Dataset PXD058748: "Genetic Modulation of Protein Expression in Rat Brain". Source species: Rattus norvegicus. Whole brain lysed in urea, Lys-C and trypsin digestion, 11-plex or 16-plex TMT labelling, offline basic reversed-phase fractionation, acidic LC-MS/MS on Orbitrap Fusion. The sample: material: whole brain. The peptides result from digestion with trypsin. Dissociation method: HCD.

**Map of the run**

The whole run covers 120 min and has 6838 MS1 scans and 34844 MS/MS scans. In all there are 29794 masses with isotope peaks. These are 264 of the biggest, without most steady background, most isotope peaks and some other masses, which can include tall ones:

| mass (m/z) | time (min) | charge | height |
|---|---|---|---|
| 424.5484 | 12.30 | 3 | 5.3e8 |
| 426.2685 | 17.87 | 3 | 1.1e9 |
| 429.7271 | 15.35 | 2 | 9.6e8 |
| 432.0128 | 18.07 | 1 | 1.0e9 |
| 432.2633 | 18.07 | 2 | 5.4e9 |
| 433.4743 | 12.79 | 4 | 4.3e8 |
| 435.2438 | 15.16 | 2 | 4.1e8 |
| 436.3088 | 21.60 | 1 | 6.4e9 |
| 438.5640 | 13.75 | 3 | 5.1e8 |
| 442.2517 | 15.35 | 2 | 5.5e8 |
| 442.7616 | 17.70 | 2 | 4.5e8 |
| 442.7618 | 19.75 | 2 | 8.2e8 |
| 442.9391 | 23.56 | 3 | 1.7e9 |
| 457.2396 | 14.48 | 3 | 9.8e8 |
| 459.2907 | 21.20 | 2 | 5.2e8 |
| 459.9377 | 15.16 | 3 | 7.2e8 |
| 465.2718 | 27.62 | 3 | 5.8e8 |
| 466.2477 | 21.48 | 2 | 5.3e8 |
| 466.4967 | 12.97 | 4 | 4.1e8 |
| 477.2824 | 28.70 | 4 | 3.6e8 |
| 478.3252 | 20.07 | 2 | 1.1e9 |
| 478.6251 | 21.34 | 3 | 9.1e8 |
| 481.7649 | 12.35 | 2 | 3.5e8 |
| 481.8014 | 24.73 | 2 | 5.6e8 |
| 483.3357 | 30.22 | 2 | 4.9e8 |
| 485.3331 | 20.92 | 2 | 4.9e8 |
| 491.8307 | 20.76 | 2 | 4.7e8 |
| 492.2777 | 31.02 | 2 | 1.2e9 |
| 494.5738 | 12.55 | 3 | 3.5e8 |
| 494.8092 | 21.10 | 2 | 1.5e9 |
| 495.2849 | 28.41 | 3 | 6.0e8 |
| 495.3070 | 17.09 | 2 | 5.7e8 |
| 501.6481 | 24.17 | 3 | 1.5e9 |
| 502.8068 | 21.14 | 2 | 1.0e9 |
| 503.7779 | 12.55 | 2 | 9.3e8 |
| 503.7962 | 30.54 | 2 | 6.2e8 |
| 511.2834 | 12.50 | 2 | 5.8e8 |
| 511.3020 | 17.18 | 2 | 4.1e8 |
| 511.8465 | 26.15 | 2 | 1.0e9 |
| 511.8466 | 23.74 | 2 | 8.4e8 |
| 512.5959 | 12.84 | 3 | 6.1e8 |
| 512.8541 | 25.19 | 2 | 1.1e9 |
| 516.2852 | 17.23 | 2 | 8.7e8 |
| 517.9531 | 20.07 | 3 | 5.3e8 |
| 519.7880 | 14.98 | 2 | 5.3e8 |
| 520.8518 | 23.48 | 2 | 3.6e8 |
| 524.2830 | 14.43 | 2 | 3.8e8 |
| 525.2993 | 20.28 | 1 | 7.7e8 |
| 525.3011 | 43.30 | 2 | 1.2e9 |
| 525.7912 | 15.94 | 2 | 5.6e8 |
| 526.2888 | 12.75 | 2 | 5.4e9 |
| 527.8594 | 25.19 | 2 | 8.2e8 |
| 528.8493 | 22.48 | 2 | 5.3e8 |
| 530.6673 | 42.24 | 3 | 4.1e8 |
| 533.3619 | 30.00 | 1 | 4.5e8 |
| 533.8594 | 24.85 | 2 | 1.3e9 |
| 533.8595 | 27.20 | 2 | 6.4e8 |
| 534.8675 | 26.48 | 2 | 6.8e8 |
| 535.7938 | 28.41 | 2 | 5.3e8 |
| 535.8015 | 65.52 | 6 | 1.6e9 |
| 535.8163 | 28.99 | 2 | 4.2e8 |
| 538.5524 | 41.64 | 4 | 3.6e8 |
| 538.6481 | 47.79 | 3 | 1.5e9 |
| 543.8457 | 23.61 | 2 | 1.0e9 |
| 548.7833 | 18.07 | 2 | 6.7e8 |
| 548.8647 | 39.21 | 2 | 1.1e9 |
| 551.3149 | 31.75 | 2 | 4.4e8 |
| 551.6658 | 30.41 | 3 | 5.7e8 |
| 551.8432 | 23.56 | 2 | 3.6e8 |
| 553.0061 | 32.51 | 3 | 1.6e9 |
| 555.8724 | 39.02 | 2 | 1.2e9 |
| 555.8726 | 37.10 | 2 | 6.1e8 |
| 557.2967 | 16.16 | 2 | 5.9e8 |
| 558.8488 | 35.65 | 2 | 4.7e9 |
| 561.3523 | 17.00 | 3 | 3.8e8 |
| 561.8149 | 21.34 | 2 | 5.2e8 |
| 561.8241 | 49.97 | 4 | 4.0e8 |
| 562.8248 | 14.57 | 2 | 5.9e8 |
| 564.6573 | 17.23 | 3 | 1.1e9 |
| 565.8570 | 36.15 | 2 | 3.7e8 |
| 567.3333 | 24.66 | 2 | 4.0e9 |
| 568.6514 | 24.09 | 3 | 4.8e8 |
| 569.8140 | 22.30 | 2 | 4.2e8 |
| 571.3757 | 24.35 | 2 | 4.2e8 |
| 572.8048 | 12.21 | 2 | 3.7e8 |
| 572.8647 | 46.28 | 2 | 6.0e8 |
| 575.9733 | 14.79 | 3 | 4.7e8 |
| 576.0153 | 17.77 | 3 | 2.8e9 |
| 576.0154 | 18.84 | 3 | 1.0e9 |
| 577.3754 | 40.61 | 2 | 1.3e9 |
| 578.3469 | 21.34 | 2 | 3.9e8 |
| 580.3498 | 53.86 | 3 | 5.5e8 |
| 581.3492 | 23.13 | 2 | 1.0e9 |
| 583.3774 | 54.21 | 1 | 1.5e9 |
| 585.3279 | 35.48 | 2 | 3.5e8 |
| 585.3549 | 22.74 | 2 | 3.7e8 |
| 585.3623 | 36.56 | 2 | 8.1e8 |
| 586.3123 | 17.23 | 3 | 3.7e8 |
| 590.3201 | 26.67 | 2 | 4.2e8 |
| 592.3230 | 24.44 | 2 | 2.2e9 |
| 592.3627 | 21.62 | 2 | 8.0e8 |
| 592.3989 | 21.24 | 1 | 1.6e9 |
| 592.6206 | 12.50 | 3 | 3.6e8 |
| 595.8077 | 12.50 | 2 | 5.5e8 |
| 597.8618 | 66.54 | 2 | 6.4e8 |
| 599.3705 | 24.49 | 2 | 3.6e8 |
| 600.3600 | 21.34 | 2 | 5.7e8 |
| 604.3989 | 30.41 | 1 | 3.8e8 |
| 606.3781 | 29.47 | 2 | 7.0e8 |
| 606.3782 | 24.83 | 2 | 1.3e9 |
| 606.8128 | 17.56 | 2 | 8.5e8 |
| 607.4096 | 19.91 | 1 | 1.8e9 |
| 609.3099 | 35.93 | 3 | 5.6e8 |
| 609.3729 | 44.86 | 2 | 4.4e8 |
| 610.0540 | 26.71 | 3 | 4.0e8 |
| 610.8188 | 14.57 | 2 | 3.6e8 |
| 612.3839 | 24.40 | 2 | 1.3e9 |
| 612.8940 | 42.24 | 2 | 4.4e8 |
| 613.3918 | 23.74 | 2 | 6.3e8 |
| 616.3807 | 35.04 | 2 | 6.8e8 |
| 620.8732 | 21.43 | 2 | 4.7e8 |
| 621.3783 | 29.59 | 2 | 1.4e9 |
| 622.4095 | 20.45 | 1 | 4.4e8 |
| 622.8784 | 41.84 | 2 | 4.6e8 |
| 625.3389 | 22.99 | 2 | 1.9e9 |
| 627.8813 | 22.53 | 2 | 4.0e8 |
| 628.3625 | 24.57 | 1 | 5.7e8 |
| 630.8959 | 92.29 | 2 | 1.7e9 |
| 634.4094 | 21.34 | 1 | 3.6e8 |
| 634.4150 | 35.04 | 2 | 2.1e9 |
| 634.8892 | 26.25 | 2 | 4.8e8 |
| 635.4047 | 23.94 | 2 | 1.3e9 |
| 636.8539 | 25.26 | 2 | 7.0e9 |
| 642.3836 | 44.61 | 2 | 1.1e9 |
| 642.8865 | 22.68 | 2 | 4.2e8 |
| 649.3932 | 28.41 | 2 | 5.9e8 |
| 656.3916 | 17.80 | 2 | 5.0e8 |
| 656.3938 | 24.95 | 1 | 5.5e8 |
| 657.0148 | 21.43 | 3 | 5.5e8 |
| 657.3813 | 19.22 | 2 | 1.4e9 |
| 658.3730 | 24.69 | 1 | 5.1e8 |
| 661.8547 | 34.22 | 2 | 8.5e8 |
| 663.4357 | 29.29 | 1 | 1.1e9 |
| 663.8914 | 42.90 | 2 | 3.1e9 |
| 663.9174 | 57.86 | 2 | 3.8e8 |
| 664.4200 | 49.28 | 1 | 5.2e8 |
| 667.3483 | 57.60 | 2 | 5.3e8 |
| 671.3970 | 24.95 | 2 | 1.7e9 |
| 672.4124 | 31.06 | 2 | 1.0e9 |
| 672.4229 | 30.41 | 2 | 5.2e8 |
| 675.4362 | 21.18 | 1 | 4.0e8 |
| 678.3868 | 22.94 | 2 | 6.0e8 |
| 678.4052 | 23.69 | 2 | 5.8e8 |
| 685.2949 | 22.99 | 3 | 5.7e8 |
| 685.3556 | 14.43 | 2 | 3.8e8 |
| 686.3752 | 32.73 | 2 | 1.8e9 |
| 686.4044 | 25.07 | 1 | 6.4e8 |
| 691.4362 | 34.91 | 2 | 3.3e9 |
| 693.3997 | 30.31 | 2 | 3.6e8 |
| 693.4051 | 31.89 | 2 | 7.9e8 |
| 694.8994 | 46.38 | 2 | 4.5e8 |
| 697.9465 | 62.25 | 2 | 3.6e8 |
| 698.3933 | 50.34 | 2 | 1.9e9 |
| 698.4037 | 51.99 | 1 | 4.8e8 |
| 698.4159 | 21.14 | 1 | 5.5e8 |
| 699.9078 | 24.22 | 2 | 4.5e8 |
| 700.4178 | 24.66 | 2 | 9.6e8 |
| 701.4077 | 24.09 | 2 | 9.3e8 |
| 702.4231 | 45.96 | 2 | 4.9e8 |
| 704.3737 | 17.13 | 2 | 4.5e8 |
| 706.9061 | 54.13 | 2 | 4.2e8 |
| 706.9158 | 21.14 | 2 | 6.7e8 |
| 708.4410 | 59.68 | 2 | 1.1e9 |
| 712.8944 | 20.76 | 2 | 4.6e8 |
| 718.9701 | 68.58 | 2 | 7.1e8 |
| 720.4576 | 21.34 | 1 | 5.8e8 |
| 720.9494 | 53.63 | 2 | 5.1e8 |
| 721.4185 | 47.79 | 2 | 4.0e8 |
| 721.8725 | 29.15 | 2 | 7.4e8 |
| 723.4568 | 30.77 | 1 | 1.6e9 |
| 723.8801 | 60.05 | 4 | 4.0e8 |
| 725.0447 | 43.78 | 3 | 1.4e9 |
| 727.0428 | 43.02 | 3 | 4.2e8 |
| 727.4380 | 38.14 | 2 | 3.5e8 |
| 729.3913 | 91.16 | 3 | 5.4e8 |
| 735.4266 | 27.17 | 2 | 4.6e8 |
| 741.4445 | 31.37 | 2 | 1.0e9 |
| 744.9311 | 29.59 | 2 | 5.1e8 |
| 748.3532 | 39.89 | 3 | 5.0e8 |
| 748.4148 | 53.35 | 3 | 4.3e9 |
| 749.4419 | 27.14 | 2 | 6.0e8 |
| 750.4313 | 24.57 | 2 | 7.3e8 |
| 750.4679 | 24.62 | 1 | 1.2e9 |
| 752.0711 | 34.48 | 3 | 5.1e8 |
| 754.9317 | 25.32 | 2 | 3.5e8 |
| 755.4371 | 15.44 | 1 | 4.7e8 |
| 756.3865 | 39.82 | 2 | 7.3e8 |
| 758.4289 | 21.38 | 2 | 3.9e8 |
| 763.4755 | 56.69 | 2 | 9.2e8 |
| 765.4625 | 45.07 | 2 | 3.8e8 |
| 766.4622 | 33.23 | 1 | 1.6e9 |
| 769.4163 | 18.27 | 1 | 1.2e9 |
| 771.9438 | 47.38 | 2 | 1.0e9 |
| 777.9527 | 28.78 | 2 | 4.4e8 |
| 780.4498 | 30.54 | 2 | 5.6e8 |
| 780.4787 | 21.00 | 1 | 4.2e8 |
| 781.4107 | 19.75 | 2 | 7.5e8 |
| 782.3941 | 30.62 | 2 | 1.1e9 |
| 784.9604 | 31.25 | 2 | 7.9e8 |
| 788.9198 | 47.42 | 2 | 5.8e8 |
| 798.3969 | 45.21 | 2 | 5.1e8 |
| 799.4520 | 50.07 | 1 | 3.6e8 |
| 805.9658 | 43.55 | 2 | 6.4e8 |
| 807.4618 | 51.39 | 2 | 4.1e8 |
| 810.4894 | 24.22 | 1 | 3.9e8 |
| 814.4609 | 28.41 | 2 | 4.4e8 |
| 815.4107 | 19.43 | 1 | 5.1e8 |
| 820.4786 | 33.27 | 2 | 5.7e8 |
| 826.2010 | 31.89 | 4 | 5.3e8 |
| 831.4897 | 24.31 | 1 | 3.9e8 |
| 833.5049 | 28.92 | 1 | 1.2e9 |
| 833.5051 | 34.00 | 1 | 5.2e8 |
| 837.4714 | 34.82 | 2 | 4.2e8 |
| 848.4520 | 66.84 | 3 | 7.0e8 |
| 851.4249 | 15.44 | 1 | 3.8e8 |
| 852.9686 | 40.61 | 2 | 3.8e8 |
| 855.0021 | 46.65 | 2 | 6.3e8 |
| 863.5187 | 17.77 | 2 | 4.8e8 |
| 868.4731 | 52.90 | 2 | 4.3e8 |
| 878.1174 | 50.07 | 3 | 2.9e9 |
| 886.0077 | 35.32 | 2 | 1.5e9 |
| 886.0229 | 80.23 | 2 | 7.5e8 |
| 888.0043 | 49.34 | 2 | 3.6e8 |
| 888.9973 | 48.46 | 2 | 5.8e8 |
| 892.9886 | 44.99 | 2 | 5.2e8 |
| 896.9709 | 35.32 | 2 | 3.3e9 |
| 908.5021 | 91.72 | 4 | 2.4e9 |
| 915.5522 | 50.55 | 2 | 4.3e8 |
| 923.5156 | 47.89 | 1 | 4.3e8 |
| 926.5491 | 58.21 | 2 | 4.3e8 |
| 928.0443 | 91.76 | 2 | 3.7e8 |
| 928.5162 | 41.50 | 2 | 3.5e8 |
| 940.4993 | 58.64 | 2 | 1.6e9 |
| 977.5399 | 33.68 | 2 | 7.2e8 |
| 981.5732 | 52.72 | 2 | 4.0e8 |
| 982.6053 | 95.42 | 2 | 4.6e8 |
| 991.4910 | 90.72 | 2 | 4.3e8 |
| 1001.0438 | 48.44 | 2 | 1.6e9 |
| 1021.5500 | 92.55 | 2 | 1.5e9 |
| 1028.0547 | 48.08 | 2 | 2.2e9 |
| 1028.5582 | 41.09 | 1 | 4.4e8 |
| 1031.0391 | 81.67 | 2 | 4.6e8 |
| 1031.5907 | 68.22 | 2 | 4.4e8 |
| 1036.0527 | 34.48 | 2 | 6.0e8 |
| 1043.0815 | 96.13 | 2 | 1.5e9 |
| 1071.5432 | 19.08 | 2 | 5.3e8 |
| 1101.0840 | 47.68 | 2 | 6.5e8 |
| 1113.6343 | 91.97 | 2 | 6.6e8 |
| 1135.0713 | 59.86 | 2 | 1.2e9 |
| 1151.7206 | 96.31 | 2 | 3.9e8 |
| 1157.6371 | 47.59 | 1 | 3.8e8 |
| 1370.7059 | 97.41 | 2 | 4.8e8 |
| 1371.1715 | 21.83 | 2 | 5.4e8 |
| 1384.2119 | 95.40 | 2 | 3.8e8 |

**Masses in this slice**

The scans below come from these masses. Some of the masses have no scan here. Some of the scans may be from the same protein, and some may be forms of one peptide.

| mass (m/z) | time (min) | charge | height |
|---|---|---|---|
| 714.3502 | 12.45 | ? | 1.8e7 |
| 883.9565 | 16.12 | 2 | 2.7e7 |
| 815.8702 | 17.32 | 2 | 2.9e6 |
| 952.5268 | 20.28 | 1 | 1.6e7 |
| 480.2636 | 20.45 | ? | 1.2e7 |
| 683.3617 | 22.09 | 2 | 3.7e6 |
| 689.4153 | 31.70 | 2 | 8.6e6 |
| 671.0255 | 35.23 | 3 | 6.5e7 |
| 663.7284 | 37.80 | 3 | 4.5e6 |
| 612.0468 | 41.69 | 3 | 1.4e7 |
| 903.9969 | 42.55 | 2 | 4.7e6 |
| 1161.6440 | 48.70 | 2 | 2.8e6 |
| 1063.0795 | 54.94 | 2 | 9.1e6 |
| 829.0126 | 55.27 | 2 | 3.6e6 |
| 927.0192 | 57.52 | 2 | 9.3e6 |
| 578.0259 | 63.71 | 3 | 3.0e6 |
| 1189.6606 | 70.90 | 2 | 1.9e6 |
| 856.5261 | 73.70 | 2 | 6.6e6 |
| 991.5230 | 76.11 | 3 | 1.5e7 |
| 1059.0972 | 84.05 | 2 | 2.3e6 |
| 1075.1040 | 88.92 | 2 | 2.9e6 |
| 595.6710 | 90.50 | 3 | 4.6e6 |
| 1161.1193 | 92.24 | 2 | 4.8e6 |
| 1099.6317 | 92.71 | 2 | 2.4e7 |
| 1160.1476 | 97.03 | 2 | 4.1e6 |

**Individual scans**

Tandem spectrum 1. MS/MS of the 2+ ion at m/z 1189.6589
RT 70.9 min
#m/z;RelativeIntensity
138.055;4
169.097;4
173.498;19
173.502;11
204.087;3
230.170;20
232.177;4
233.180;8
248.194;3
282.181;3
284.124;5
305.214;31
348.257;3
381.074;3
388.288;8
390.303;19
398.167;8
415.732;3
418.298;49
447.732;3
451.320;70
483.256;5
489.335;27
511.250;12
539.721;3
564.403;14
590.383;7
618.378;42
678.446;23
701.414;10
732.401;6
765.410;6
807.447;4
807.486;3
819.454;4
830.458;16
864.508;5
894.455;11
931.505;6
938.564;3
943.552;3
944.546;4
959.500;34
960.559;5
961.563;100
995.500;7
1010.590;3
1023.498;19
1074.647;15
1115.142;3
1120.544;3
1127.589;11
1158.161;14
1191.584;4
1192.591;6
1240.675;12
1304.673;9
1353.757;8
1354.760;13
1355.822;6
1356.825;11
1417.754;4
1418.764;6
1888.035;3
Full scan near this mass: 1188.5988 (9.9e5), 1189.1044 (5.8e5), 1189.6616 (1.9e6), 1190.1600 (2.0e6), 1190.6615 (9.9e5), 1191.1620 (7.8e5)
Assignments:
mz,ion
451.32,y1 +K(tmtpro)
564.40,y2 +I
678.45,y3 +N
807.49,y4 +E
864.51,y5 +G
961.56,y6 +P
1074.65,y7 +L
1355.82,y10 +PAL
418.30,b1 +(tmtpro)-L
489.34,b2 +A
618.38,b3 +E
765.41,b4 +M(ox)
894.46,b5 +E
1023.50,b6 +E
1120.54,b7 +P
1191.58,b8 +A
1304.67,b9 +L
1417.75,b10 +L
943.55,y6-H2O
701.41,b4-CH4SO
830.46,b5-CH4SO
959.50,b6-CH4SO
1127.59,b8-CH4SO
1240.68,b9-CH4SO
1353.76,b10-CH4SO
390.30,a1
590.38,a3
995.50,a6
169.10,internal PA
282.18,internal PAL
284.12,internal PGE
398.17,internal PGEN
511.25,internal PGENI
305.21,whole tag
1354.76,b10-CH4SO isotope
1418.76,b10 isotope
Leading candidate: (tmtpro)-LAEM(ox)EEPALLPGENIK(tmtpro)
Chance of being right: 0.99

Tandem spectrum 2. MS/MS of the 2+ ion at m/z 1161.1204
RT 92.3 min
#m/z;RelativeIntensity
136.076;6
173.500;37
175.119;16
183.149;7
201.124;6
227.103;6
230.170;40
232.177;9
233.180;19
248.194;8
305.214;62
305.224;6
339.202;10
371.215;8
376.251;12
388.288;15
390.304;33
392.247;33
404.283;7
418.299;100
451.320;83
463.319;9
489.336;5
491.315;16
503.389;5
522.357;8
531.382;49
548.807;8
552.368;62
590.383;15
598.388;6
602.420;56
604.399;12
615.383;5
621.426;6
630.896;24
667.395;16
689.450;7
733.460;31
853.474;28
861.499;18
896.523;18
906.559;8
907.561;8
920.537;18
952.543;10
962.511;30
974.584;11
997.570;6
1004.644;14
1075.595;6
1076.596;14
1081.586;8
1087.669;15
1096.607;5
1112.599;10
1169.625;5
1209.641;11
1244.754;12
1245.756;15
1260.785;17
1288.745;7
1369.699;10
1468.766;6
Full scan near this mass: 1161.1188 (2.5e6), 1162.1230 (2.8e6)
Assignments:
mz,ion
451.32,y1 +K(tmtpro)
552.37,y2 +T
667.40,y3 +D
853.47,y4 +W
952.54,y5 +V
1081.59,y6 +E
1209.64,y8 +GA
418.30,b1 +(tmtpro)-L
531.38,b2 +I
602.42,b3 +A
733.46,b4 +M
896.52,b5 +Y
997.57,b6 +T
1112.60,b7 +D
1169.63,b8 +G
1369.70,b10 +AE
1468.77,b11 +V
390.30,a1
503.39,a2
136.08,imm Y
305.21,whole tag
Leading candidate: (tmtpro)-LIAMYTDGAEVWDTK(tmtpro)
Chance of being right: 0.99

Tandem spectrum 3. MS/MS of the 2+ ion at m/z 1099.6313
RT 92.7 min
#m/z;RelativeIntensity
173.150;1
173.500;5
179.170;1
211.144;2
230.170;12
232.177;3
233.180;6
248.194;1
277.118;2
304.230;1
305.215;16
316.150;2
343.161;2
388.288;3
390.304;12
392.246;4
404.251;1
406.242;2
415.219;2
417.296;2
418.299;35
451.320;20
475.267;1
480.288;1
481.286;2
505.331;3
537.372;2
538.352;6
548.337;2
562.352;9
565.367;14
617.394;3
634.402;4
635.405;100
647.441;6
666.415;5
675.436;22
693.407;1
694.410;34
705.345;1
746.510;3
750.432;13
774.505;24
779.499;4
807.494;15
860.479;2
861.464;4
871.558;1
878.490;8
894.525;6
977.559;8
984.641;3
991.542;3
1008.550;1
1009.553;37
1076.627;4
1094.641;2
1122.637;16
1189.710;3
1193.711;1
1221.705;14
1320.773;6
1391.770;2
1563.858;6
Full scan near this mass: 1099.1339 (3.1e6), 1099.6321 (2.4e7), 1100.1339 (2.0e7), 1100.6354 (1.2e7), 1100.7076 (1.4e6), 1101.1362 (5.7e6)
Assignments:
mz,ion
451.32,y1 +K(tmtpro)
538.35,y2 +S
635.41,y3 +P
750.43,y4 +D
878.49,y5 +Q
977.56,y6 +V
1076.63,y7 +V
1189.71,y8 +I
1391.77,y10 +SD
418.30,b1 +(tmtpro)-L
565.37,b2 +F
694.41,b3 +E
807.49,b4 +I
894.53,b5 +S
1009.55,b6 +D
1122.64,b7 +I
1221.71,b8 +V
1320.77,b9 +V
1563.86,b11 +QD
617.39,y3-H2O
860.48,y5-H2O
861.46,y5-NH3
991.54,b6-H2O
390.30,a1
537.37,a2
666.42,a3
779.50,a4
1094.64,a7
1193.71,a8
277.12,internal FE
316.15,internal ISD
343.16,internal VQD
415.22,internal SDIV
305.22,whole tag
Leading candidate: (tmtpro)-LFEISDIVVQDPSK(tmtpro)
Chance of being right: 0.99

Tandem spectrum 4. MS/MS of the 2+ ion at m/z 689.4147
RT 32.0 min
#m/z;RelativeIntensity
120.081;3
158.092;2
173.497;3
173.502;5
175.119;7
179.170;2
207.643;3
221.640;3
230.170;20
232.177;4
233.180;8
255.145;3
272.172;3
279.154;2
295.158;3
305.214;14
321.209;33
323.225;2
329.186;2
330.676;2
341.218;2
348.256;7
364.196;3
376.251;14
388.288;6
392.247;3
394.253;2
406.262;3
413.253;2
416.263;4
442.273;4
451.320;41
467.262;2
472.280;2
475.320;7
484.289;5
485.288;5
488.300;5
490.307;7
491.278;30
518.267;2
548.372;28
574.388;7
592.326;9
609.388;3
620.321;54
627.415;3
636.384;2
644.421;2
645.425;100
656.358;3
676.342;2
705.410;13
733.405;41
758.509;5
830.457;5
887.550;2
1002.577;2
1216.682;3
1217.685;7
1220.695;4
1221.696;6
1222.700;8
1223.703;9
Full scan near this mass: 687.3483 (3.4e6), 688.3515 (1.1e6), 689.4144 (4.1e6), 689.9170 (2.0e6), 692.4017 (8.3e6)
Assignments:
mz,ion
451.32,y1 +K(tmtpro)
548.37,y2 +P
645.43,y3 +P
758.51,y4 +L
887.55,y5 +E
1002.58,y6 +D
376.25,b1 +(tmtpro)-A
491.28,b2 +D
620.32,b3 +E
733.41,b4 +L
830.46,b5 +P
627.42,y3-H2O
348.26,a1
592.33,a3
705.41,a4
305.21,whole tag
Leading candidate: (tmtpro)-ADELPPK(tmtpro)
Chance of being right: 0.99

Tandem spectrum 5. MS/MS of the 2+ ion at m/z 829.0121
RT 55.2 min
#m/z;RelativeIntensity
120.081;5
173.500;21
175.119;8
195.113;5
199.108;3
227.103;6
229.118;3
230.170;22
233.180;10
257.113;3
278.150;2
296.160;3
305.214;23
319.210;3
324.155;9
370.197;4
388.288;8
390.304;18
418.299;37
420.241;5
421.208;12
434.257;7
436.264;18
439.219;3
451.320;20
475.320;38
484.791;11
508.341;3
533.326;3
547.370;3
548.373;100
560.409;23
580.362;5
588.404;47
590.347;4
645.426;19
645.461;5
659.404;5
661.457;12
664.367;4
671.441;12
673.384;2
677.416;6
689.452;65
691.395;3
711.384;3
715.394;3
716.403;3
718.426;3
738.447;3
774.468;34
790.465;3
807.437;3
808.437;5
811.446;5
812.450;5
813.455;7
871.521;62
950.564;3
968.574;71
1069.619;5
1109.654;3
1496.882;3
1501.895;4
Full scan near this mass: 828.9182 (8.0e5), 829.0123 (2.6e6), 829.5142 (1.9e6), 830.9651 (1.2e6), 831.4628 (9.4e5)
Assignments:
mz,ion
451.32,y1 +K(tmtpro)
548.37,y2 +P
677.42,y3 +E
774.47,y4 +P
871.52,y5 +P
436.26,y5++
968.57,y6 +P
484.79,y6++
1069.62,y7 +T
418.30,b1 +(tmtpro)-L
475.32,b2 +G
588.40,b3 +L
689.45,b4 +T
1109.65,b8
659.40,y3-H2O
950.56,y6-H2O
671.44,b4-H2O
390.30,a1
560.41,a3
661.46,a4
195.11,internal PP
199.11,internal TP
227.10,internal PE
278.15,internal TPP-H2O
296.16,internal TPP
324.16,internal PPE
421.21,internal PPPE
305.21,whole tag
Leading candidate: (tmtpro)-LGLTPPPEPK(tmtpro)
Chance of being right: 0.99

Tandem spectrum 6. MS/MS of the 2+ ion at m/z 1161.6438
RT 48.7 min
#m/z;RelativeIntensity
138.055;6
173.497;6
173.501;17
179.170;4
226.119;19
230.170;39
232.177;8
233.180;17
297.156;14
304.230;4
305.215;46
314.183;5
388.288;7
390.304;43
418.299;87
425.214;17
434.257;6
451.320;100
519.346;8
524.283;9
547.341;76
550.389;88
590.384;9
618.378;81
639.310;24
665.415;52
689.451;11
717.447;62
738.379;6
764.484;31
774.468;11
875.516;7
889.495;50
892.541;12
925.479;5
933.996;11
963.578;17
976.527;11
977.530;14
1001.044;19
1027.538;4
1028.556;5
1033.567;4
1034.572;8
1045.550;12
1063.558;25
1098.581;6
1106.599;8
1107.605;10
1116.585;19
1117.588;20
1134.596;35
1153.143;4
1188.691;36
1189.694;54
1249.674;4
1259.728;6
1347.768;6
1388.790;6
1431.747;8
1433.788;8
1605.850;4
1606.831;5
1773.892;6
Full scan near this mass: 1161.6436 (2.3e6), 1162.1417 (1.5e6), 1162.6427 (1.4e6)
Assignments:
mz,ion
451.32,y1 +K(tmtpro)
550.39,y2 +V
665.42,y3 +D
764.48,y4 +V
892.54,y5 +Q
963.58,y6 +A
1188.69,y8 +PQ
1259.73,y9 +A
1433.79,y11 +SS
1605.85,y13 +GD
418.30,b1 +(tmtpro)-I
547.34,b2 +E
618.38,b3 +A
717.45,b4 +V
774.47,b5 +G
889.50,b6 +D
976.53,b7 +S
1063.56,b8 +S
1134.60,b9 +A
875.52,y5-NH3
1045.55,b8-H2O
1116.59,b9-H2O
390.30,a1
519.35,a2
590.38,a3
689.45,a4
1106.60,a9
226.12,internal PQ
297.16,internal APQ
425.21,internal PQAQ
524.28,internal PQAQV
639.31,internal PQAQVD
305.22,whole tag
1107.61,a9 isotope
1117.59,b9-H2O isotope
Leading candidate: (tmtpro)-IEAVGDSSAPQAQVDVK(tmtpro)
Chance of being right: 0.99

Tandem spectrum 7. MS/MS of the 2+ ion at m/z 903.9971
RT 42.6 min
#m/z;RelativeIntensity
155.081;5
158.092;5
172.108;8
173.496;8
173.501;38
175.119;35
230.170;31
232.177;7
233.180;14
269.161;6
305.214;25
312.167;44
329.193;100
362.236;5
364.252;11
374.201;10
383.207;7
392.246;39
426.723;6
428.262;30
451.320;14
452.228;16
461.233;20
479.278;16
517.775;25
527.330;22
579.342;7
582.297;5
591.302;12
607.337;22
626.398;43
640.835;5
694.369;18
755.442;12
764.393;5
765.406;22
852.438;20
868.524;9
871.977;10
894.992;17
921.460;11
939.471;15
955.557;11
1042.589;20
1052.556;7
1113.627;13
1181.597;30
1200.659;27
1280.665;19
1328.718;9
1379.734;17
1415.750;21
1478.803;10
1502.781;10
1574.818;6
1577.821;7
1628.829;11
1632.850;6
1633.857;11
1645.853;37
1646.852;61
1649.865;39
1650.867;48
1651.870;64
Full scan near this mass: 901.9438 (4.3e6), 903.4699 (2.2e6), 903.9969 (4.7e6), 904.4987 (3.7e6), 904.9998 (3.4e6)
Assignments:
mz,ion
175.12,y1 +R
329.19,y3 +PG
428.26,y4 +V
527.33,y5 +V
626.40,y6 +V
755.44,y7 +E
868.52,y8 +L
955.56,y9 +S
1042.59,y10 +S
1113.63,y11 +A
1200.66,y12 +S
1328.72,y13 +Q
1415.75,y14 +S
392.25,b1 +(tmtpro)-S
479.28,b2 +S
607.34,b3 +Q
694.37,b4 +S
765.41,b5 +A
852.44,b6 +S
939.47,b7 +S
1052.56,b8 +L
1181.60,b9 +E
1280.67,b10 +V
1379.73,b11 +V
1478.80,b12 +V
158.09,y1-NH3
312.17,y3-NH3
921.46,b7-H2O
364.25,a1
579.34,a3
894.99,prec-H2O++
155.08,internal PG
305.21,whole tag
Leading candidate: (tmtpro)-SSQSASSLEVVVPGR
Chance of being right: 0.99

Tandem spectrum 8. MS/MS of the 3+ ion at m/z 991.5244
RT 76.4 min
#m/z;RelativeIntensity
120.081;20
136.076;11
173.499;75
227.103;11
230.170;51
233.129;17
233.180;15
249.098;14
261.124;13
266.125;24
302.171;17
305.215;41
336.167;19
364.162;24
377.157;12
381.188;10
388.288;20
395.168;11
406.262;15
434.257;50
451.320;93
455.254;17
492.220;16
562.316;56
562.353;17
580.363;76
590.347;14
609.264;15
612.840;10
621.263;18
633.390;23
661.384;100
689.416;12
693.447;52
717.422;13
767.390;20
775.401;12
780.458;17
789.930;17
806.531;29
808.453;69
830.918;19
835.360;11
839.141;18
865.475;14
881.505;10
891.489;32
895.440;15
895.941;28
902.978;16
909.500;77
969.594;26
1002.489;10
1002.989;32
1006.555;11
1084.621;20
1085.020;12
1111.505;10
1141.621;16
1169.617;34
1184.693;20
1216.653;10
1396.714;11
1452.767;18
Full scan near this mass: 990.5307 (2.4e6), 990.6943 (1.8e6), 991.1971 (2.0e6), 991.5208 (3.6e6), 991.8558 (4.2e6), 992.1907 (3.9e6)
Assignments:
mz,ion
451.32,y1 +K(tmtpro)
580.36,y2 +E
693.45,y3 +I
806.53,y4 +L
969.59,y5 +Y
1084.62,y6 +D
434.26,b1 +(tmtpro)-E
562.32,b2 +Q
661.38,b3 +V
808.45,b4 +F
909.50,b5 +T
1006.56,b6 +P
1169.62,b7 +Y
830.92,b11++
895.44,b12++ +E
1002.49,b14++ +VD
562.35,y2-H2O
891.49,b5-H2O
406.26,a1
633.39,a3
780.46,a4
881.51,a5
1141.62,a7
227.10,internal PE
233.13,internal PY-CO
261.12,internal PY
266.13,internal HQ
364.16,internal PEH
377.16,internal EHQ-H2O
395.17,internal EHQ
492.22,internal PEHQ
621.26,internal PEHQE
120.08,imm F
136.08,imm Y
305.22,whole tag
895.94,b12++ isotope
Leading candidate: (tmtpro)-EQVFTPYPEHQEVDYLIEK(tmtpro)
Chance of being right: 0.99

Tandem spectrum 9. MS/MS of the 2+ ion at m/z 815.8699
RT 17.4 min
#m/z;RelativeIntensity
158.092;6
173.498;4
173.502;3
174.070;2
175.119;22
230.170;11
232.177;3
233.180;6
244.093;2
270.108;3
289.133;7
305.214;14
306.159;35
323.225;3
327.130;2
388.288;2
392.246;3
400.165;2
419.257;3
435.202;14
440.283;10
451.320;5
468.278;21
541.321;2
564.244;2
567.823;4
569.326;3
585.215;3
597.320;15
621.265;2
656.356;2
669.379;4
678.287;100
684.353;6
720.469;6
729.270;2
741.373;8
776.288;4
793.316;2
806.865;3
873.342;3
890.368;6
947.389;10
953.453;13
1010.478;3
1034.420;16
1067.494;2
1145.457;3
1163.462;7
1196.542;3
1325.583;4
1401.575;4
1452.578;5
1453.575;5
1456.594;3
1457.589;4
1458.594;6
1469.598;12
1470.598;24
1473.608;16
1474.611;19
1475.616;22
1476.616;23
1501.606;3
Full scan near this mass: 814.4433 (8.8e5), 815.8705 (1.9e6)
Assignments:
mz,ion
175.12,y1 +R
306.16,y2 +M
435.20,y3 +E
564.24,y4 +E
621.27,y5 +G
678.29,y6 +G
793.32,y7 +D
890.37,y8 +P
947.39,y9 +G
1034.42,y10 +S
1163.46,y11 +E
468.28,b1 +(tmtpro)-Y
597.32,b2 +E
684.35,b3 +S
741.37,b4 +G
953.45,b6 +PD
1010.48,b7 +G
1067.49,b8 +G
1196.54,b9 +E
1325.58,b10 +E
158.09,y1-NH3
289.13,y2-NH3
776.29,y7-NH3
873.34,y8-NH3
1145.46,y11-H2O
440.28,a1
569.33,a2
656.36,a3
806.87,prec-H2O++
244.09,internal GGE
270.11,internal GPD
327.13,internal GPDG
585.22,internal PDGGEE
305.21,whole tag
Leading candidate: (tmtpro)-YESGPDGGEEMR
Chance of being right: 0.99

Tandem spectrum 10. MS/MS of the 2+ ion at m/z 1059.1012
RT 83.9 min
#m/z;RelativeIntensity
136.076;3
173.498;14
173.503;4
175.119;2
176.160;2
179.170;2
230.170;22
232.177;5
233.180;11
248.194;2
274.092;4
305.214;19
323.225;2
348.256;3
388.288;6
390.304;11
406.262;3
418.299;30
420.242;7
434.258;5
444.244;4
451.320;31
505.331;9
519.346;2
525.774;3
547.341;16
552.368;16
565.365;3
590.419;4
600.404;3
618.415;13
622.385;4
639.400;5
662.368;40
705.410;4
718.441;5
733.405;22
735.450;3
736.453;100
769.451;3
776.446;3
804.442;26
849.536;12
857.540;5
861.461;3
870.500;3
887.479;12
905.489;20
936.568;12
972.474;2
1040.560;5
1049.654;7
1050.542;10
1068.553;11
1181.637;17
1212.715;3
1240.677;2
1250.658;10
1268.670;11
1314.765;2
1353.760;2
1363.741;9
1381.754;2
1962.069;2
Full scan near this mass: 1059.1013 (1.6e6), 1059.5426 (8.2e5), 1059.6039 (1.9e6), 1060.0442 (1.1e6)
Assignments:
mz,ion
451.32,y1 +K(tmtpro)
552.37,y2 +T
639.40,y3 +S
736.45,y4 +P
849.54,y5 +L
936.57,y6 +S
1049.65,y7 +L
1212.72,y8 +Y
418.30,b1 +(tmtpro)-L
547.34,b2 +E
662.37,b3 +D
733.41,b4 +A
804.44,b5 +A
905.49,b6 +T
1068.55,b7 +Y
1181.64,b8 +L
1268.67,b9 +S
1381.75,b10 +L
718.44,y4-H2O
887.48,b6-H2O
1050.54,b7-H2O
1250.66,b9-H2O
1363.74,b10-H2O
390.30,a1
519.35,a2
705.41,a4
776.45,a5
1040.56,a7
1240.68,a9
1353.76,a10
136.08,imm Y
305.21,whole tag
Leading candidate: (tmtpro)-LEDAATYLSLPSTK(tmtpro)
Chance of being right: 0.99

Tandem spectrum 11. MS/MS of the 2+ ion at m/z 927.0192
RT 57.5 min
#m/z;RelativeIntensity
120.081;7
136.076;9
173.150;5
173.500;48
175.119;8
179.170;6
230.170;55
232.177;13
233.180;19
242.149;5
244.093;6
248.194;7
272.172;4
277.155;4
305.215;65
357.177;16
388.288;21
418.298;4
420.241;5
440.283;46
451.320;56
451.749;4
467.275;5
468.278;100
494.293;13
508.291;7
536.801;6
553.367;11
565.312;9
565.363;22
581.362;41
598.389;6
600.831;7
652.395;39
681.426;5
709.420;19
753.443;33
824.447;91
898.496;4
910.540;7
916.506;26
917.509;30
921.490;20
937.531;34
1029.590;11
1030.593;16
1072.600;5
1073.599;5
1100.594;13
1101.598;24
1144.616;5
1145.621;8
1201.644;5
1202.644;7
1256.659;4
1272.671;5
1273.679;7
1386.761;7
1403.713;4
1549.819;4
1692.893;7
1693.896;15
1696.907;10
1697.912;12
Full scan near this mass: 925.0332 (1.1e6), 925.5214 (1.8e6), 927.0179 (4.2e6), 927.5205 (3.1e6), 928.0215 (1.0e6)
Assignments:
mz,ion
451.32,y1 +K(tmtpro)
565.36,y2 +N
652.40,y3 +S
753.44,y4 +T
916.51,y5 +Y
1029.59,y6 +I
1144.62,y7 +D
1272.67,y8 +Q
468.28,b1 +(tmtpro)-Y
581.36,b2 +L
709.42,b3 +Q
824.45,b4 +D
937.53,b5 +I
1100.59,b6 +Y
1201.64,b7 +T
898.50,y5-H2O
440.28,a1
553.37,a2
681.43,a3
1072.60,a6
242.15,internal LQ
244.09,internal QD
277.16,internal IY
357.18,internal LQD
136.08,imm Y
305.22,whole tag
917.51,y5 isotope
1073.60,a6 isotope
1202.64,b7 isotope
1273.68,y8 isotope
Leading candidate: (tmtpro)-YLQDIYTSNK(tmtpro)
Chance of being right: 0.99

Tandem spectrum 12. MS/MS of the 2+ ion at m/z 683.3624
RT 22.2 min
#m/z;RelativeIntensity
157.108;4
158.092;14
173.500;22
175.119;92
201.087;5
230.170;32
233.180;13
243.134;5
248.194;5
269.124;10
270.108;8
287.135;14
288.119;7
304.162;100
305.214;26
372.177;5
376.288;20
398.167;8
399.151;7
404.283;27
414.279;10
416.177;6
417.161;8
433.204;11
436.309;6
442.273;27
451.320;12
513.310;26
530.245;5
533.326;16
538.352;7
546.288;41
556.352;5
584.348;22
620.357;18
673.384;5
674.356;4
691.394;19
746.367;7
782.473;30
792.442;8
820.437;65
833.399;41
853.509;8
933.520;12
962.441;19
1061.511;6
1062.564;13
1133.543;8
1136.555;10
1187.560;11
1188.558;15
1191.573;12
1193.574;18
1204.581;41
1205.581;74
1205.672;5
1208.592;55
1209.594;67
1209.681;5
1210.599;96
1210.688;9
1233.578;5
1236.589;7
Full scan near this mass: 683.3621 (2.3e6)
Assignments:
mz,ion
175.12,y1 +R
304.16,y2 +E
433.20,y3 +E
546.29,y4 +I
746.37,y6 +AE
833.40,y7 +S
962.44,y8 +E
404.28,b1 +(tmtpro)-V
533.33,b2 +E
620.36,b3 +S
691.39,b4 +A
820.44,b5 +E
933.52,b6 +I
1062.56,b7 +E
157.11,y1-H2O
158.09,y1-NH3
287.14,y2-NH3
416.18,y3-NH3
673.38,b4-H2O
376.29,a1
792.44,a5
674.36,prec-H2O++
201.09,internal AE
243.13,internal EI
270.11,internal ESA-H2O
288.12,internal ESA
372.18,internal EIE
417.16,internal ESAE
305.21,whole tag
Leading candidate: (tmtpro)-VESAEIEER
Chance of being right: 0.99

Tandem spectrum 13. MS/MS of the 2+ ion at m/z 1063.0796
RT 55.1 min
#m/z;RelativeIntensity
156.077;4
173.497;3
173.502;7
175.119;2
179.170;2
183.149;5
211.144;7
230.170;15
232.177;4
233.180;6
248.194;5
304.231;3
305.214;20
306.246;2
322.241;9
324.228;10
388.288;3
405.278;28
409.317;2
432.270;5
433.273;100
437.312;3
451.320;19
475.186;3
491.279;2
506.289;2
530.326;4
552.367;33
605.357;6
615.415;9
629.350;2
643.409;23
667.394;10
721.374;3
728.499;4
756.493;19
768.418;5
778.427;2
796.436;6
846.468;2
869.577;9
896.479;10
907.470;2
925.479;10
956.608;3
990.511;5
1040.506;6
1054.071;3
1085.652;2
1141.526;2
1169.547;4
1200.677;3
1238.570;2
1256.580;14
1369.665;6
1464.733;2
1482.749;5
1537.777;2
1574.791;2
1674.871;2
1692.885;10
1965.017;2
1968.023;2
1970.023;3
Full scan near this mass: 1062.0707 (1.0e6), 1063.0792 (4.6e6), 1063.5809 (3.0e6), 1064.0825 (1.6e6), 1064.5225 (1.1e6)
Assignments:
mz,ion
451.32,y1 +K(tmtpro)
552.37,y2 +T
667.39,y3 +D
796.44,y4 +E
925.48,y5 +E
1040.51,y6 +D
1169.55,y7 +E
1256.58,y8 +S
1369.67,y9 +L
1482.75,y10 +L
1692.89,y12 +PL
433.27,b1 +(tmtpro)-Q
530.33,b2 +P
643.41,b3 +L
756.49,b4 +L
869.58,b5 +L
956.61,b6 +S
1085.65,b7 +E
1200.68,b8 +D
778.43,y4-H2O
907.47,y5-H2O
1238.57,y8-H2O
1464.73,y10-H2O
405.28,a1
615.42,a3
728.50,a4
1054.07,prec-H2O++
183.15,internal PL-CO
211.14,internal PL
324.23,internal PLL
437.31,internal PLLL
305.21,whole tag
Leading candidate: (tmtpro)-QPLLLSEDEEDTK(tmtpro)
Chance of being right: 0.99

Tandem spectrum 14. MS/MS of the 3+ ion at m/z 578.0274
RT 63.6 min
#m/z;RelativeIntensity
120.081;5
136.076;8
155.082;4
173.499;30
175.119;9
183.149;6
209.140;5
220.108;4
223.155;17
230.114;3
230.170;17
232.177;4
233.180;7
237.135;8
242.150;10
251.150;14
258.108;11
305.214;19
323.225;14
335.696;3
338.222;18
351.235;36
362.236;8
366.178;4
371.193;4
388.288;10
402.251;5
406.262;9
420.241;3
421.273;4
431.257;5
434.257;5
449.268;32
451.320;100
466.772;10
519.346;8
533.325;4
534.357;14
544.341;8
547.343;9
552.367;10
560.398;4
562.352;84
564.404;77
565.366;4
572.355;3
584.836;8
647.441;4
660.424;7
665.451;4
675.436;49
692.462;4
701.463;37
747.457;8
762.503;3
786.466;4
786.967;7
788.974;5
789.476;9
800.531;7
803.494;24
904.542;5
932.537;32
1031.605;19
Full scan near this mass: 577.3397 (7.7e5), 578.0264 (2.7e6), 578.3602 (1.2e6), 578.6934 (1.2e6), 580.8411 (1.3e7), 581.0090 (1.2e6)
Assignments:
mz,ion
451.32,y1 +K(tmtpro)
564.40,y2 +L
701.46,y3 +H
351.24,y3++
800.53,y4 +V
362.24,b1 +(tmtpro)-G
449.27,b2 +S
562.35,b3 +I
675.44,b4 +L
803.49,b5 +Q
932.54,b6 +E
1031.61,b7 +V
584.84,b8++ +H
431.26,b2-H2O
544.34,b3-H2O
786.47,b5-NH3
421.27,a2
534.36,a3
647.44,a4
904.54,a6
572.36,prec-NH3+++
209.14,internal VH-CO
223.16,internal HL-CO
230.11,internal QE-CO
237.14,internal VH
242.15,internal LQ
251.15,internal HL
258.11,internal QE
366.18,internal EVH
371.19,internal LQE
305.21,whole tag
Leading candidate: (tmtpro)-GSILQEVHLK(tmtpro)
Chance of being right: 0.99

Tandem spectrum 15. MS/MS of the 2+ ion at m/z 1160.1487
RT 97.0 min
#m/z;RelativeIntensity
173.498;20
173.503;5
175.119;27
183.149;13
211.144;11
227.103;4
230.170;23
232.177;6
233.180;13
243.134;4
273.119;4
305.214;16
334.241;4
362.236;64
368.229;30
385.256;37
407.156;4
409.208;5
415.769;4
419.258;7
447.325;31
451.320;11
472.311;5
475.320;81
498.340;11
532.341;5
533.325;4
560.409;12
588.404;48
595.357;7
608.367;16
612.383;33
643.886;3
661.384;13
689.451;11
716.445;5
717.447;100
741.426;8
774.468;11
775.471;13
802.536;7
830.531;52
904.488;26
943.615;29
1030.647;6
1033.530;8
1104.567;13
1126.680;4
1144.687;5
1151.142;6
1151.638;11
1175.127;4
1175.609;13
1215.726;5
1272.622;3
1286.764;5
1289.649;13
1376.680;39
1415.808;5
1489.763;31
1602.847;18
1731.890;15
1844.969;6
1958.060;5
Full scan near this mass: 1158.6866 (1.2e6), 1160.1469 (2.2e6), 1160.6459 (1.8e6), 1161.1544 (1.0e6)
Assignments:
mz,ion
175.12,y1 +R
385.26,y3 +PI
498.34,y4 +I
612.38,y5 +N
741.43,y6 +E
904.49,y7 +Y
1033.53,y8 +E
1104.57,y9 +A
1175.61,y10 +A
1289.65,y11 +N
1376.68,y12 +S
1489.76,y13 +I
1602.85,y14 +I
1731.89,y15 +E
1844.97,y16 +I
1958.06,y17 +L
362.24,b1 +(tmtpro)-G
475.32,b2 +L
588.40,b3 +I
717.45,b4 +E
830.53,b5 +I
943.62,b6 +I
1030.65,b7 +S
1144.69,b8 +N
1215.73,b9 +A
1286.76,b10 +A
1415.81,b11 +E
368.23,y3-NH3
595.36,y5-NH3
1272.62,y11-NH3
1126.68,b8-H2O
334.24,a1
447.33,a2
560.41,a3
689.45,a4
802.54,a5
1151.14,prec-H2O++
1151.64,prec-NH3++
183.15,internal IP-CO
211.14,internal IP
243.13,internal IE
273.12,internal SNA
407.16,internal YEN
305.21,whole tag
Leading candidate: (tmtpro)-GLIEIISNAAEYENIPIR
Chance of being right: 0.99

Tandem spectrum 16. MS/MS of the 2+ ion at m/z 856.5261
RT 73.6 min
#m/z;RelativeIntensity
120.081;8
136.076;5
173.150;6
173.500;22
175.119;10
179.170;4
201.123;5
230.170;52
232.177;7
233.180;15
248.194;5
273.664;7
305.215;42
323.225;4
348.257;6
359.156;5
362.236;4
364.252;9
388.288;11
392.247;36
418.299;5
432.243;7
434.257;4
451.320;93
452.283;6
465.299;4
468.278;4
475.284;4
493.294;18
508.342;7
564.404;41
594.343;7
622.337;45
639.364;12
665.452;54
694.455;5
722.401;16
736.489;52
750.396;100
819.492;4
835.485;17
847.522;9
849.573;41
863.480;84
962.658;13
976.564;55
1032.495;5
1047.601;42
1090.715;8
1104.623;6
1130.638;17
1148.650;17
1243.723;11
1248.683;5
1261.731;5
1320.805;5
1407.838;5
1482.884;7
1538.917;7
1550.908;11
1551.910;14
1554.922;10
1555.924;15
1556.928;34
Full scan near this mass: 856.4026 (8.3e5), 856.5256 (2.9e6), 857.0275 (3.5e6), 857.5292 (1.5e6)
Assignments:
mz,ion
451.32,y1 +K(tmtpro)
564.40,y2 +L
665.45,y3 +T
736.49,y4 +A
849.57,y5 +L
962.66,y6 +I
1090.72,y7 +Q
1320.81,y9 +TE
392.25,b1 +(tmtpro)-S
493.29,b2 +T
622.34,b3 +E
750.40,b4 +Q
863.48,b5 +I
976.56,b6 +L
1047.60,b7 +A
1148.65,b8 +T
1261.73,b9 +L
475.28,b2-H2O
1130.64,b8-H2O
1243.72,b9-H2O
364.25,a1
465.30,a2
594.34,a3
722.40,a4
835.49,a5
847.52,prec-H2O++
359.16,internal TEQ
305.22,whole tag
Leading candidate: (tmtpro)-STEQILATLK(tmtpro)
Chance of being right: 0.99

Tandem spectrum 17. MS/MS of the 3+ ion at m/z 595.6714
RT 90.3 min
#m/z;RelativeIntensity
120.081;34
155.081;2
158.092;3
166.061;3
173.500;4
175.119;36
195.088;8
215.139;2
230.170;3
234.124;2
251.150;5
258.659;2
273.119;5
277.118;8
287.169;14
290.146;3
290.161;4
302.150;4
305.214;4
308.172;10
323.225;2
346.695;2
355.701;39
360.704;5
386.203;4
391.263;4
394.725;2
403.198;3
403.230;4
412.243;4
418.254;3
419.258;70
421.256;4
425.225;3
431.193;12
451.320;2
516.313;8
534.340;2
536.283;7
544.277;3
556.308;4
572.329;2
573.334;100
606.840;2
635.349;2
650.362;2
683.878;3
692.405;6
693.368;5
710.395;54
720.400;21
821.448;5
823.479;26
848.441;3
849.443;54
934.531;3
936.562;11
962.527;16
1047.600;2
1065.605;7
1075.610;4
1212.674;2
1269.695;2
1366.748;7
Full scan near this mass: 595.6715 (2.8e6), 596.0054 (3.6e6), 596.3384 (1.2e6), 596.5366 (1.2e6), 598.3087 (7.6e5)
Assignments:
mz,ion
175.12,y1 +R
290.15,y2 +D
403.23,y3 +L
258.66,y4++ +L
287.17,y5++ +G
710.40,y6 +H
355.70,y6++
823.48,y7 +I
412.24,y7++
936.56,y8 +I
1065.61,y9 +E
1366.75,y12 +PGF
683.88,y12++
419.26,b1 +(tmtpro)-N
516.31,b2 +P
573.33,b3 +G
720.40,b4 +F
849.44,b5 +E
962.53,b6 +I
1075.61,b7 +I
1212.67,b8 +H
606.84,b8++
1269.70,b9 +G
635.35,b9++
158.09,y1-NH3
273.12,y2-NH3
386.20,y3-NH3
693.37,y6-NH3
346.70,y6-H2O++
1047.60,y9-H2O
556.31,b3-NH3
391.26,a1
692.41,a4
821.45,a5
934.53,a6
155.08,internal PG
195.09,internal HG
251.15,internal IH
277.12,internal FE
302.15,internal PGF
308.17,internal IHG
421.26,internal IIHG
431.19,internal PGFE
544.28,internal PGFEI
120.08,imm F
305.21,whole tag
Leading candidate: (tmtpro)-NPGFEIIHGLLDR
Chance of being right: 0.99

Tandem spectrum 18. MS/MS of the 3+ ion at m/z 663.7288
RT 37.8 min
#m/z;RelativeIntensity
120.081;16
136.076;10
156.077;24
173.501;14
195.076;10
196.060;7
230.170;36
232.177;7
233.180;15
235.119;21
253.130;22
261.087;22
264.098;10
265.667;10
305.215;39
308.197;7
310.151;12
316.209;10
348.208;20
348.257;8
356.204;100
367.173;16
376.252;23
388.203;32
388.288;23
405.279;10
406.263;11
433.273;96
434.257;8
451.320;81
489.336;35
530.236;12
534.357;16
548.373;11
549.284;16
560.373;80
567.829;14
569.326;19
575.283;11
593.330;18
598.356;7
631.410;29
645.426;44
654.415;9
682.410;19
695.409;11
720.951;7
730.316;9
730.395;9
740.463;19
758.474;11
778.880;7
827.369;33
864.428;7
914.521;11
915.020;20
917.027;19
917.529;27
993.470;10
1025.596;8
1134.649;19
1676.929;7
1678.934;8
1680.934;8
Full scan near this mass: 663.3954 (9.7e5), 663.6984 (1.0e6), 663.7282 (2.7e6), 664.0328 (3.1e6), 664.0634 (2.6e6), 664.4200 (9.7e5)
Assignments:
mz,ion
451.32,y1 +K(tmtpro)
720.95,y7++
434.26,b1 +(tmtpro)-E
549.28,b2 +D
864.43,b5 +SVE
993.47,b6 +E
406.26,a1
305.22,whole tag
Leading candidate: (tmtpro)-EDSVEELK(tmtpro)K(tmtpro)
Chance of being right: 0.90

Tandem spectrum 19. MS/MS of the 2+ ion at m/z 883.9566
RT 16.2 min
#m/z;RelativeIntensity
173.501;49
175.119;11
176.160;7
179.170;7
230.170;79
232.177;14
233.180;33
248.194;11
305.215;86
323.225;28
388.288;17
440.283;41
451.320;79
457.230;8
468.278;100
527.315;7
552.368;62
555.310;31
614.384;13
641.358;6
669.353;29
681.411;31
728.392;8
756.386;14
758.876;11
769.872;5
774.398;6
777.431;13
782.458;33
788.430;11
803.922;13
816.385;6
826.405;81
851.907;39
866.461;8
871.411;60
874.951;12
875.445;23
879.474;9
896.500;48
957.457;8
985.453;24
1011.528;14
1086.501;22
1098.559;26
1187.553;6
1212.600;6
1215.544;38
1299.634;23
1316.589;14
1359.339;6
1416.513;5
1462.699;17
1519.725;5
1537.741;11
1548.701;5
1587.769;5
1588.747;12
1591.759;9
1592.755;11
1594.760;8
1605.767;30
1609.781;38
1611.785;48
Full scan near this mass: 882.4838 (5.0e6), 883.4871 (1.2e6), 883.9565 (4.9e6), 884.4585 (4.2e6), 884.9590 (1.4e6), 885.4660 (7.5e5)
Assignments:
mz,ion
451.32,y1 +K(tmtpro)
552.37,y2 +T
681.41,y3 +E
782.46,y4 +T
896.50,y5 +N
1011.53,y6 +D
1098.56,y7 +S
1212.60,y8 +N
1299.63,y9 +S
468.28,b1 +(tmtpro)-Y
555.31,b2 +S
669.35,b3 +N
756.39,b4 +S
871.41,b5 +D
985.45,b6 +N
1086.50,b7 +T
1215.54,b8 +E
1316.59,b9 +T
879.47,y5-NH3
440.28,a1
527.32,a2
641.36,a3
728.39,a4
957.46,a6
1187.55,a8
874.95,prec-H2O++
875.45,prec-NH3++
305.22,whole tag
Leading candidate: (tmtpro)-YSNSDNTETK(tmtpro)
Chance of being right: 0.99

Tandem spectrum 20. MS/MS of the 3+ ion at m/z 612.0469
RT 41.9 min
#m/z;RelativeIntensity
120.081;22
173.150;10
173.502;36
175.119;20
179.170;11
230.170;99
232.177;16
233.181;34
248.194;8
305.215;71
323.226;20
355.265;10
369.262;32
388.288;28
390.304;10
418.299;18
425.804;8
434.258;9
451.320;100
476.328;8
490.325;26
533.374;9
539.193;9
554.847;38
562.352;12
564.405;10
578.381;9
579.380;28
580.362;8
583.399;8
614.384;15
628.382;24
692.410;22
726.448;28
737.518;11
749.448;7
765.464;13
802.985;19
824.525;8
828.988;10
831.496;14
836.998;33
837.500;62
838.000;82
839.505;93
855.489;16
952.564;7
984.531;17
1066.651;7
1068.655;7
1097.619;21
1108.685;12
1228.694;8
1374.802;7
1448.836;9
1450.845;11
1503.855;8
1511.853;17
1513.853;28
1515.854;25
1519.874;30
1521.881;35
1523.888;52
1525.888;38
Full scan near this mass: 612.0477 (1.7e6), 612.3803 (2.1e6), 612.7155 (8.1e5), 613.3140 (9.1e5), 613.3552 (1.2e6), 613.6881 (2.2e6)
Assignments:
mz,ion
451.32,y1 +K(tmtpro)
579.38,y2 +Q
726.45,y3 +F
855.49,y4 +E
984.53,y5 +E
1097.62,y6 +L
737.52,b1 +(tmtpro)-K(tmtpro)
369.26,b1++
425.80,b2++ +L
490.33,b3++ +E
1108.69,b4 +E
554.85,b4++
628.38,b5++ +F
692.41,b6++ +Q
562.35,y2-NH3
120.08,imm F
305.22,whole tag
Leading candidate: (tmtpro)-K(tmtpro)LEEFQK(tmtpro)
Chance of being right: 0.99

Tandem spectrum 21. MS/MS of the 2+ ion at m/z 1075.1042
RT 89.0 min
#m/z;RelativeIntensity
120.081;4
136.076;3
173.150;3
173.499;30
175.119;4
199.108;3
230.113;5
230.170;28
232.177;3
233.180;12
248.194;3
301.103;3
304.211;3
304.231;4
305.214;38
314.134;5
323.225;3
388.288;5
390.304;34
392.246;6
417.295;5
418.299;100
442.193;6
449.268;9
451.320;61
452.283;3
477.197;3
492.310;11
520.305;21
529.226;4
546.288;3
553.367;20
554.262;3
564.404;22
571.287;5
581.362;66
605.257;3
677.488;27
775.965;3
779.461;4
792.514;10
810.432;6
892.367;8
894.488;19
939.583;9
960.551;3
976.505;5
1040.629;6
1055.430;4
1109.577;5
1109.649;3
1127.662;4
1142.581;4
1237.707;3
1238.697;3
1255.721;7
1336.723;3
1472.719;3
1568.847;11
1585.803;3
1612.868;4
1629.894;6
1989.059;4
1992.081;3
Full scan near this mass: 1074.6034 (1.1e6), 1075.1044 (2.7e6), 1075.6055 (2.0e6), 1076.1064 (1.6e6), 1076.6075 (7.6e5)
Assignments:
mz,ion
451.32,y1 +K(tmtpro)
564.40,y2 +L
677.49,y3 +L
792.51,y4 +D
939.58,y5 +F
1040.63,y6 +T
1127.66,y7 +S
1255.72,y8 +Q
1568.85,y11 +PTD
418.30,b1 +(tmtpro)-L
581.36,b2 +Y
779.46,b4 +PT
894.49,b5 +D
1109.58,b7 +QS
1472.72,b10 +TFD
1585.80,b11 +L
1109.65,y7-H2O
1237.71,y8-H2O
1238.70,y8-NH3
390.30,a1
553.37,a2
199.11,internal PT
314.13,internal PTD
442.19,internal PTDQ
477.20,internal YPTD
529.23,internal PTDQS
120.08,imm F
136.08,imm Y
305.21,whole tag
Leading candidate: (tmtpro)-LYPTDQSTFDLLK(tmtpro)
Chance of being right: 0.99

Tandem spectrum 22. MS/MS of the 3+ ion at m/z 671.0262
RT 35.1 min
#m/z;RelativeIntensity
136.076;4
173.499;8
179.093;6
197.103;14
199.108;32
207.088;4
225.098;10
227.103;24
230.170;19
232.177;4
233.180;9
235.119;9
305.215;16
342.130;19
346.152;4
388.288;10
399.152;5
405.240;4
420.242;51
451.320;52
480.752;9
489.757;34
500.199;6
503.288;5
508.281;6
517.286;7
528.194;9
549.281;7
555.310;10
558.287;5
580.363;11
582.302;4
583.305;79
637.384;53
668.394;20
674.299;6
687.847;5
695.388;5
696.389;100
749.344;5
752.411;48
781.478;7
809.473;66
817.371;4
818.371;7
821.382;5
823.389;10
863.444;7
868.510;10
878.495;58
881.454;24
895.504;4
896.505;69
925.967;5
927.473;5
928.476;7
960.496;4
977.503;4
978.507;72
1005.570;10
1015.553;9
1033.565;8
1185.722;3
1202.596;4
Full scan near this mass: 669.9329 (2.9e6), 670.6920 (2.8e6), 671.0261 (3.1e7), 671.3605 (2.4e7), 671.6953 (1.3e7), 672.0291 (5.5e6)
Assignments:
mz,ion
451.32,y1 +K(tmtpro)
580.36,y2 +E
637.38,y3 +G
752.41,y4 +D
881.45,y5 +E
978.51,y6 +P
489.76,y6++
558.29,y7++ +H
1202.60,y8 +S
420.24,b1 +(tmtpro)-D
583.31,b2 +Y
696.39,b3 +I
809.47,b4 +L
896.51,b5 +S
1033.57,b6 +H
517.29,b6++
687.85,b9++ +PED
863.44,y5-H2O
960.50,y6-H2O
480.75,y6-H2O++
549.28,y7-H2O++
878.50,b5-H2O
1015.55,b6-H2O
508.28,b6-H2O++
555.31,a2
668.39,a3
781.48,a4
868.51,a5
1005.57,a6
197.10,internal SH-CO
199.11,internal PE-CO
207.09,internal SH-H2O
225.10,internal SH
227.10,internal PE
235.12,internal HP
342.13,internal PED
399.15,internal PEDG
528.19,internal PEDGE
136.08,imm Y
305.22,whole tag
Leading candidate: (tmtpro)-DYILSHPEDGEK(tmtpro)
Chance of being right: 0.99

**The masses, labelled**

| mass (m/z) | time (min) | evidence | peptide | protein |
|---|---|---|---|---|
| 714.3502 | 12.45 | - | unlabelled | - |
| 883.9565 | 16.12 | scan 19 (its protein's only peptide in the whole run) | (tmtpro)-YSNSDNTETK(tmtpro) | Gpr158 (rests on one peptide) |
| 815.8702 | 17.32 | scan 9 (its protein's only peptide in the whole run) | (tmtpro)-YESGPDGGEEMR | Klc1 (rests on one peptide) |
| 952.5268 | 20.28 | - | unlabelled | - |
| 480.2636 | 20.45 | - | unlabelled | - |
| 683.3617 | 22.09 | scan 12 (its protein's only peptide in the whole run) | (tmtpro)-VESAEIEER | Gabpb1 (rests on one peptide) |
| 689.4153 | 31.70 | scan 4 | (tmtpro)-ADELPPK(tmtpro) | Prrc2a |
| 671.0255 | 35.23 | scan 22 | (tmtpro)-DYILSHPEDGEK(tmtpro) | Dock4 |
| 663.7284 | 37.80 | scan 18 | (tmtpro)-EDSVEELK(tmtpro)K(tmtpro) | Rpap3 |
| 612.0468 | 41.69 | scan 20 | (tmtpro)-K(tmtpro)LEEFQK(tmtpro) | Shtn1 |
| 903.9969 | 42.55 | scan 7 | (tmtpro)-SSQSASSLEVVVPGR | Bcar1 |
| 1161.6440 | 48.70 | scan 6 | (tmtpro)-IEAVGDSSAPQAQVDVK(tmtpro) | Rpap3 |
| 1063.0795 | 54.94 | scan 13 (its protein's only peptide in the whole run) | (tmtpro)-QPLLLSEDEEDTK(tmtpro) | Eif3c (rests on one peptide) |
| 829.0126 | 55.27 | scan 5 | (tmtpro)-LGLTPPPEPK(tmtpro) | Prpf3 |
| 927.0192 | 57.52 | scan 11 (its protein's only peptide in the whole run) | (tmtpro)-YLQDIYTSNK(tmtpro) | Fgg (rests on one peptide) |
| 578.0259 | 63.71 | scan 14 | (tmtpro)-GSILQEVHLK(tmtpro) | Wdr11 |
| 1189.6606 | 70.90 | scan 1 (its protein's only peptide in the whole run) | (tmtpro)-LAEM(ox)EEPALLPGENIK(tmtpro) | Mtmr2 (rests on one peptide) |
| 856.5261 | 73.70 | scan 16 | (tmtpro)-STEQILATLK(tmtpro) | Prpf19 |
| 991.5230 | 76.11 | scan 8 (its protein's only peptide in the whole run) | (tmtpro)-EQVFTPYPEHQEVDYLIEK(tmtpro) | Tbrg4 (rests on one peptide) |
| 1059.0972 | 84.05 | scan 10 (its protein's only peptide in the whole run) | (tmtpro)-LEDAATYLSLPSTK(tmtpro) | Dock1 (rests on one peptide) |
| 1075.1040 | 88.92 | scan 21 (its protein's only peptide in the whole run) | (tmtpro)-LYPTDQSTFDLLK(tmtpro) | Nr3c1 (rests on one peptide) |
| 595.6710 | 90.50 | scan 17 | (tmtpro)-NPGFEIIHGLLDR | Farsb |
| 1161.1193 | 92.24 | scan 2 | (tmtpro)-LIAMYTDGAEVWDTK(tmtpro) | Wdr11 |
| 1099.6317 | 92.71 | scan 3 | (tmtpro)-LFEISDIVVQDPSK(tmtpro) | Farsb |
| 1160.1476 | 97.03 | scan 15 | (tmtpro)-GLIEIISNAAEYENIPIR | Snrnp200 |

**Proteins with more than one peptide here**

- Scans 2 and 14: 2 peptides of WD repeat domain 11 (Wdr11, A0A8I6ACB1). These scans cover residues 444-453 and 766-780 of its 1224 residues.
- Scans 3 and 17: 2 peptides of Phenylalanine--tRNA ligase beta subunit (Farsb, Q68FT7). These scans cover residues 474-487 and 505-517 of its 589 residues.
- Scans 6 and 18: 2 peptides of RNA polymerase II-associated protein 3 (Rpap3, Q68FQ7). These scans cover residues 492-508 and 646-654 of its 659 residues.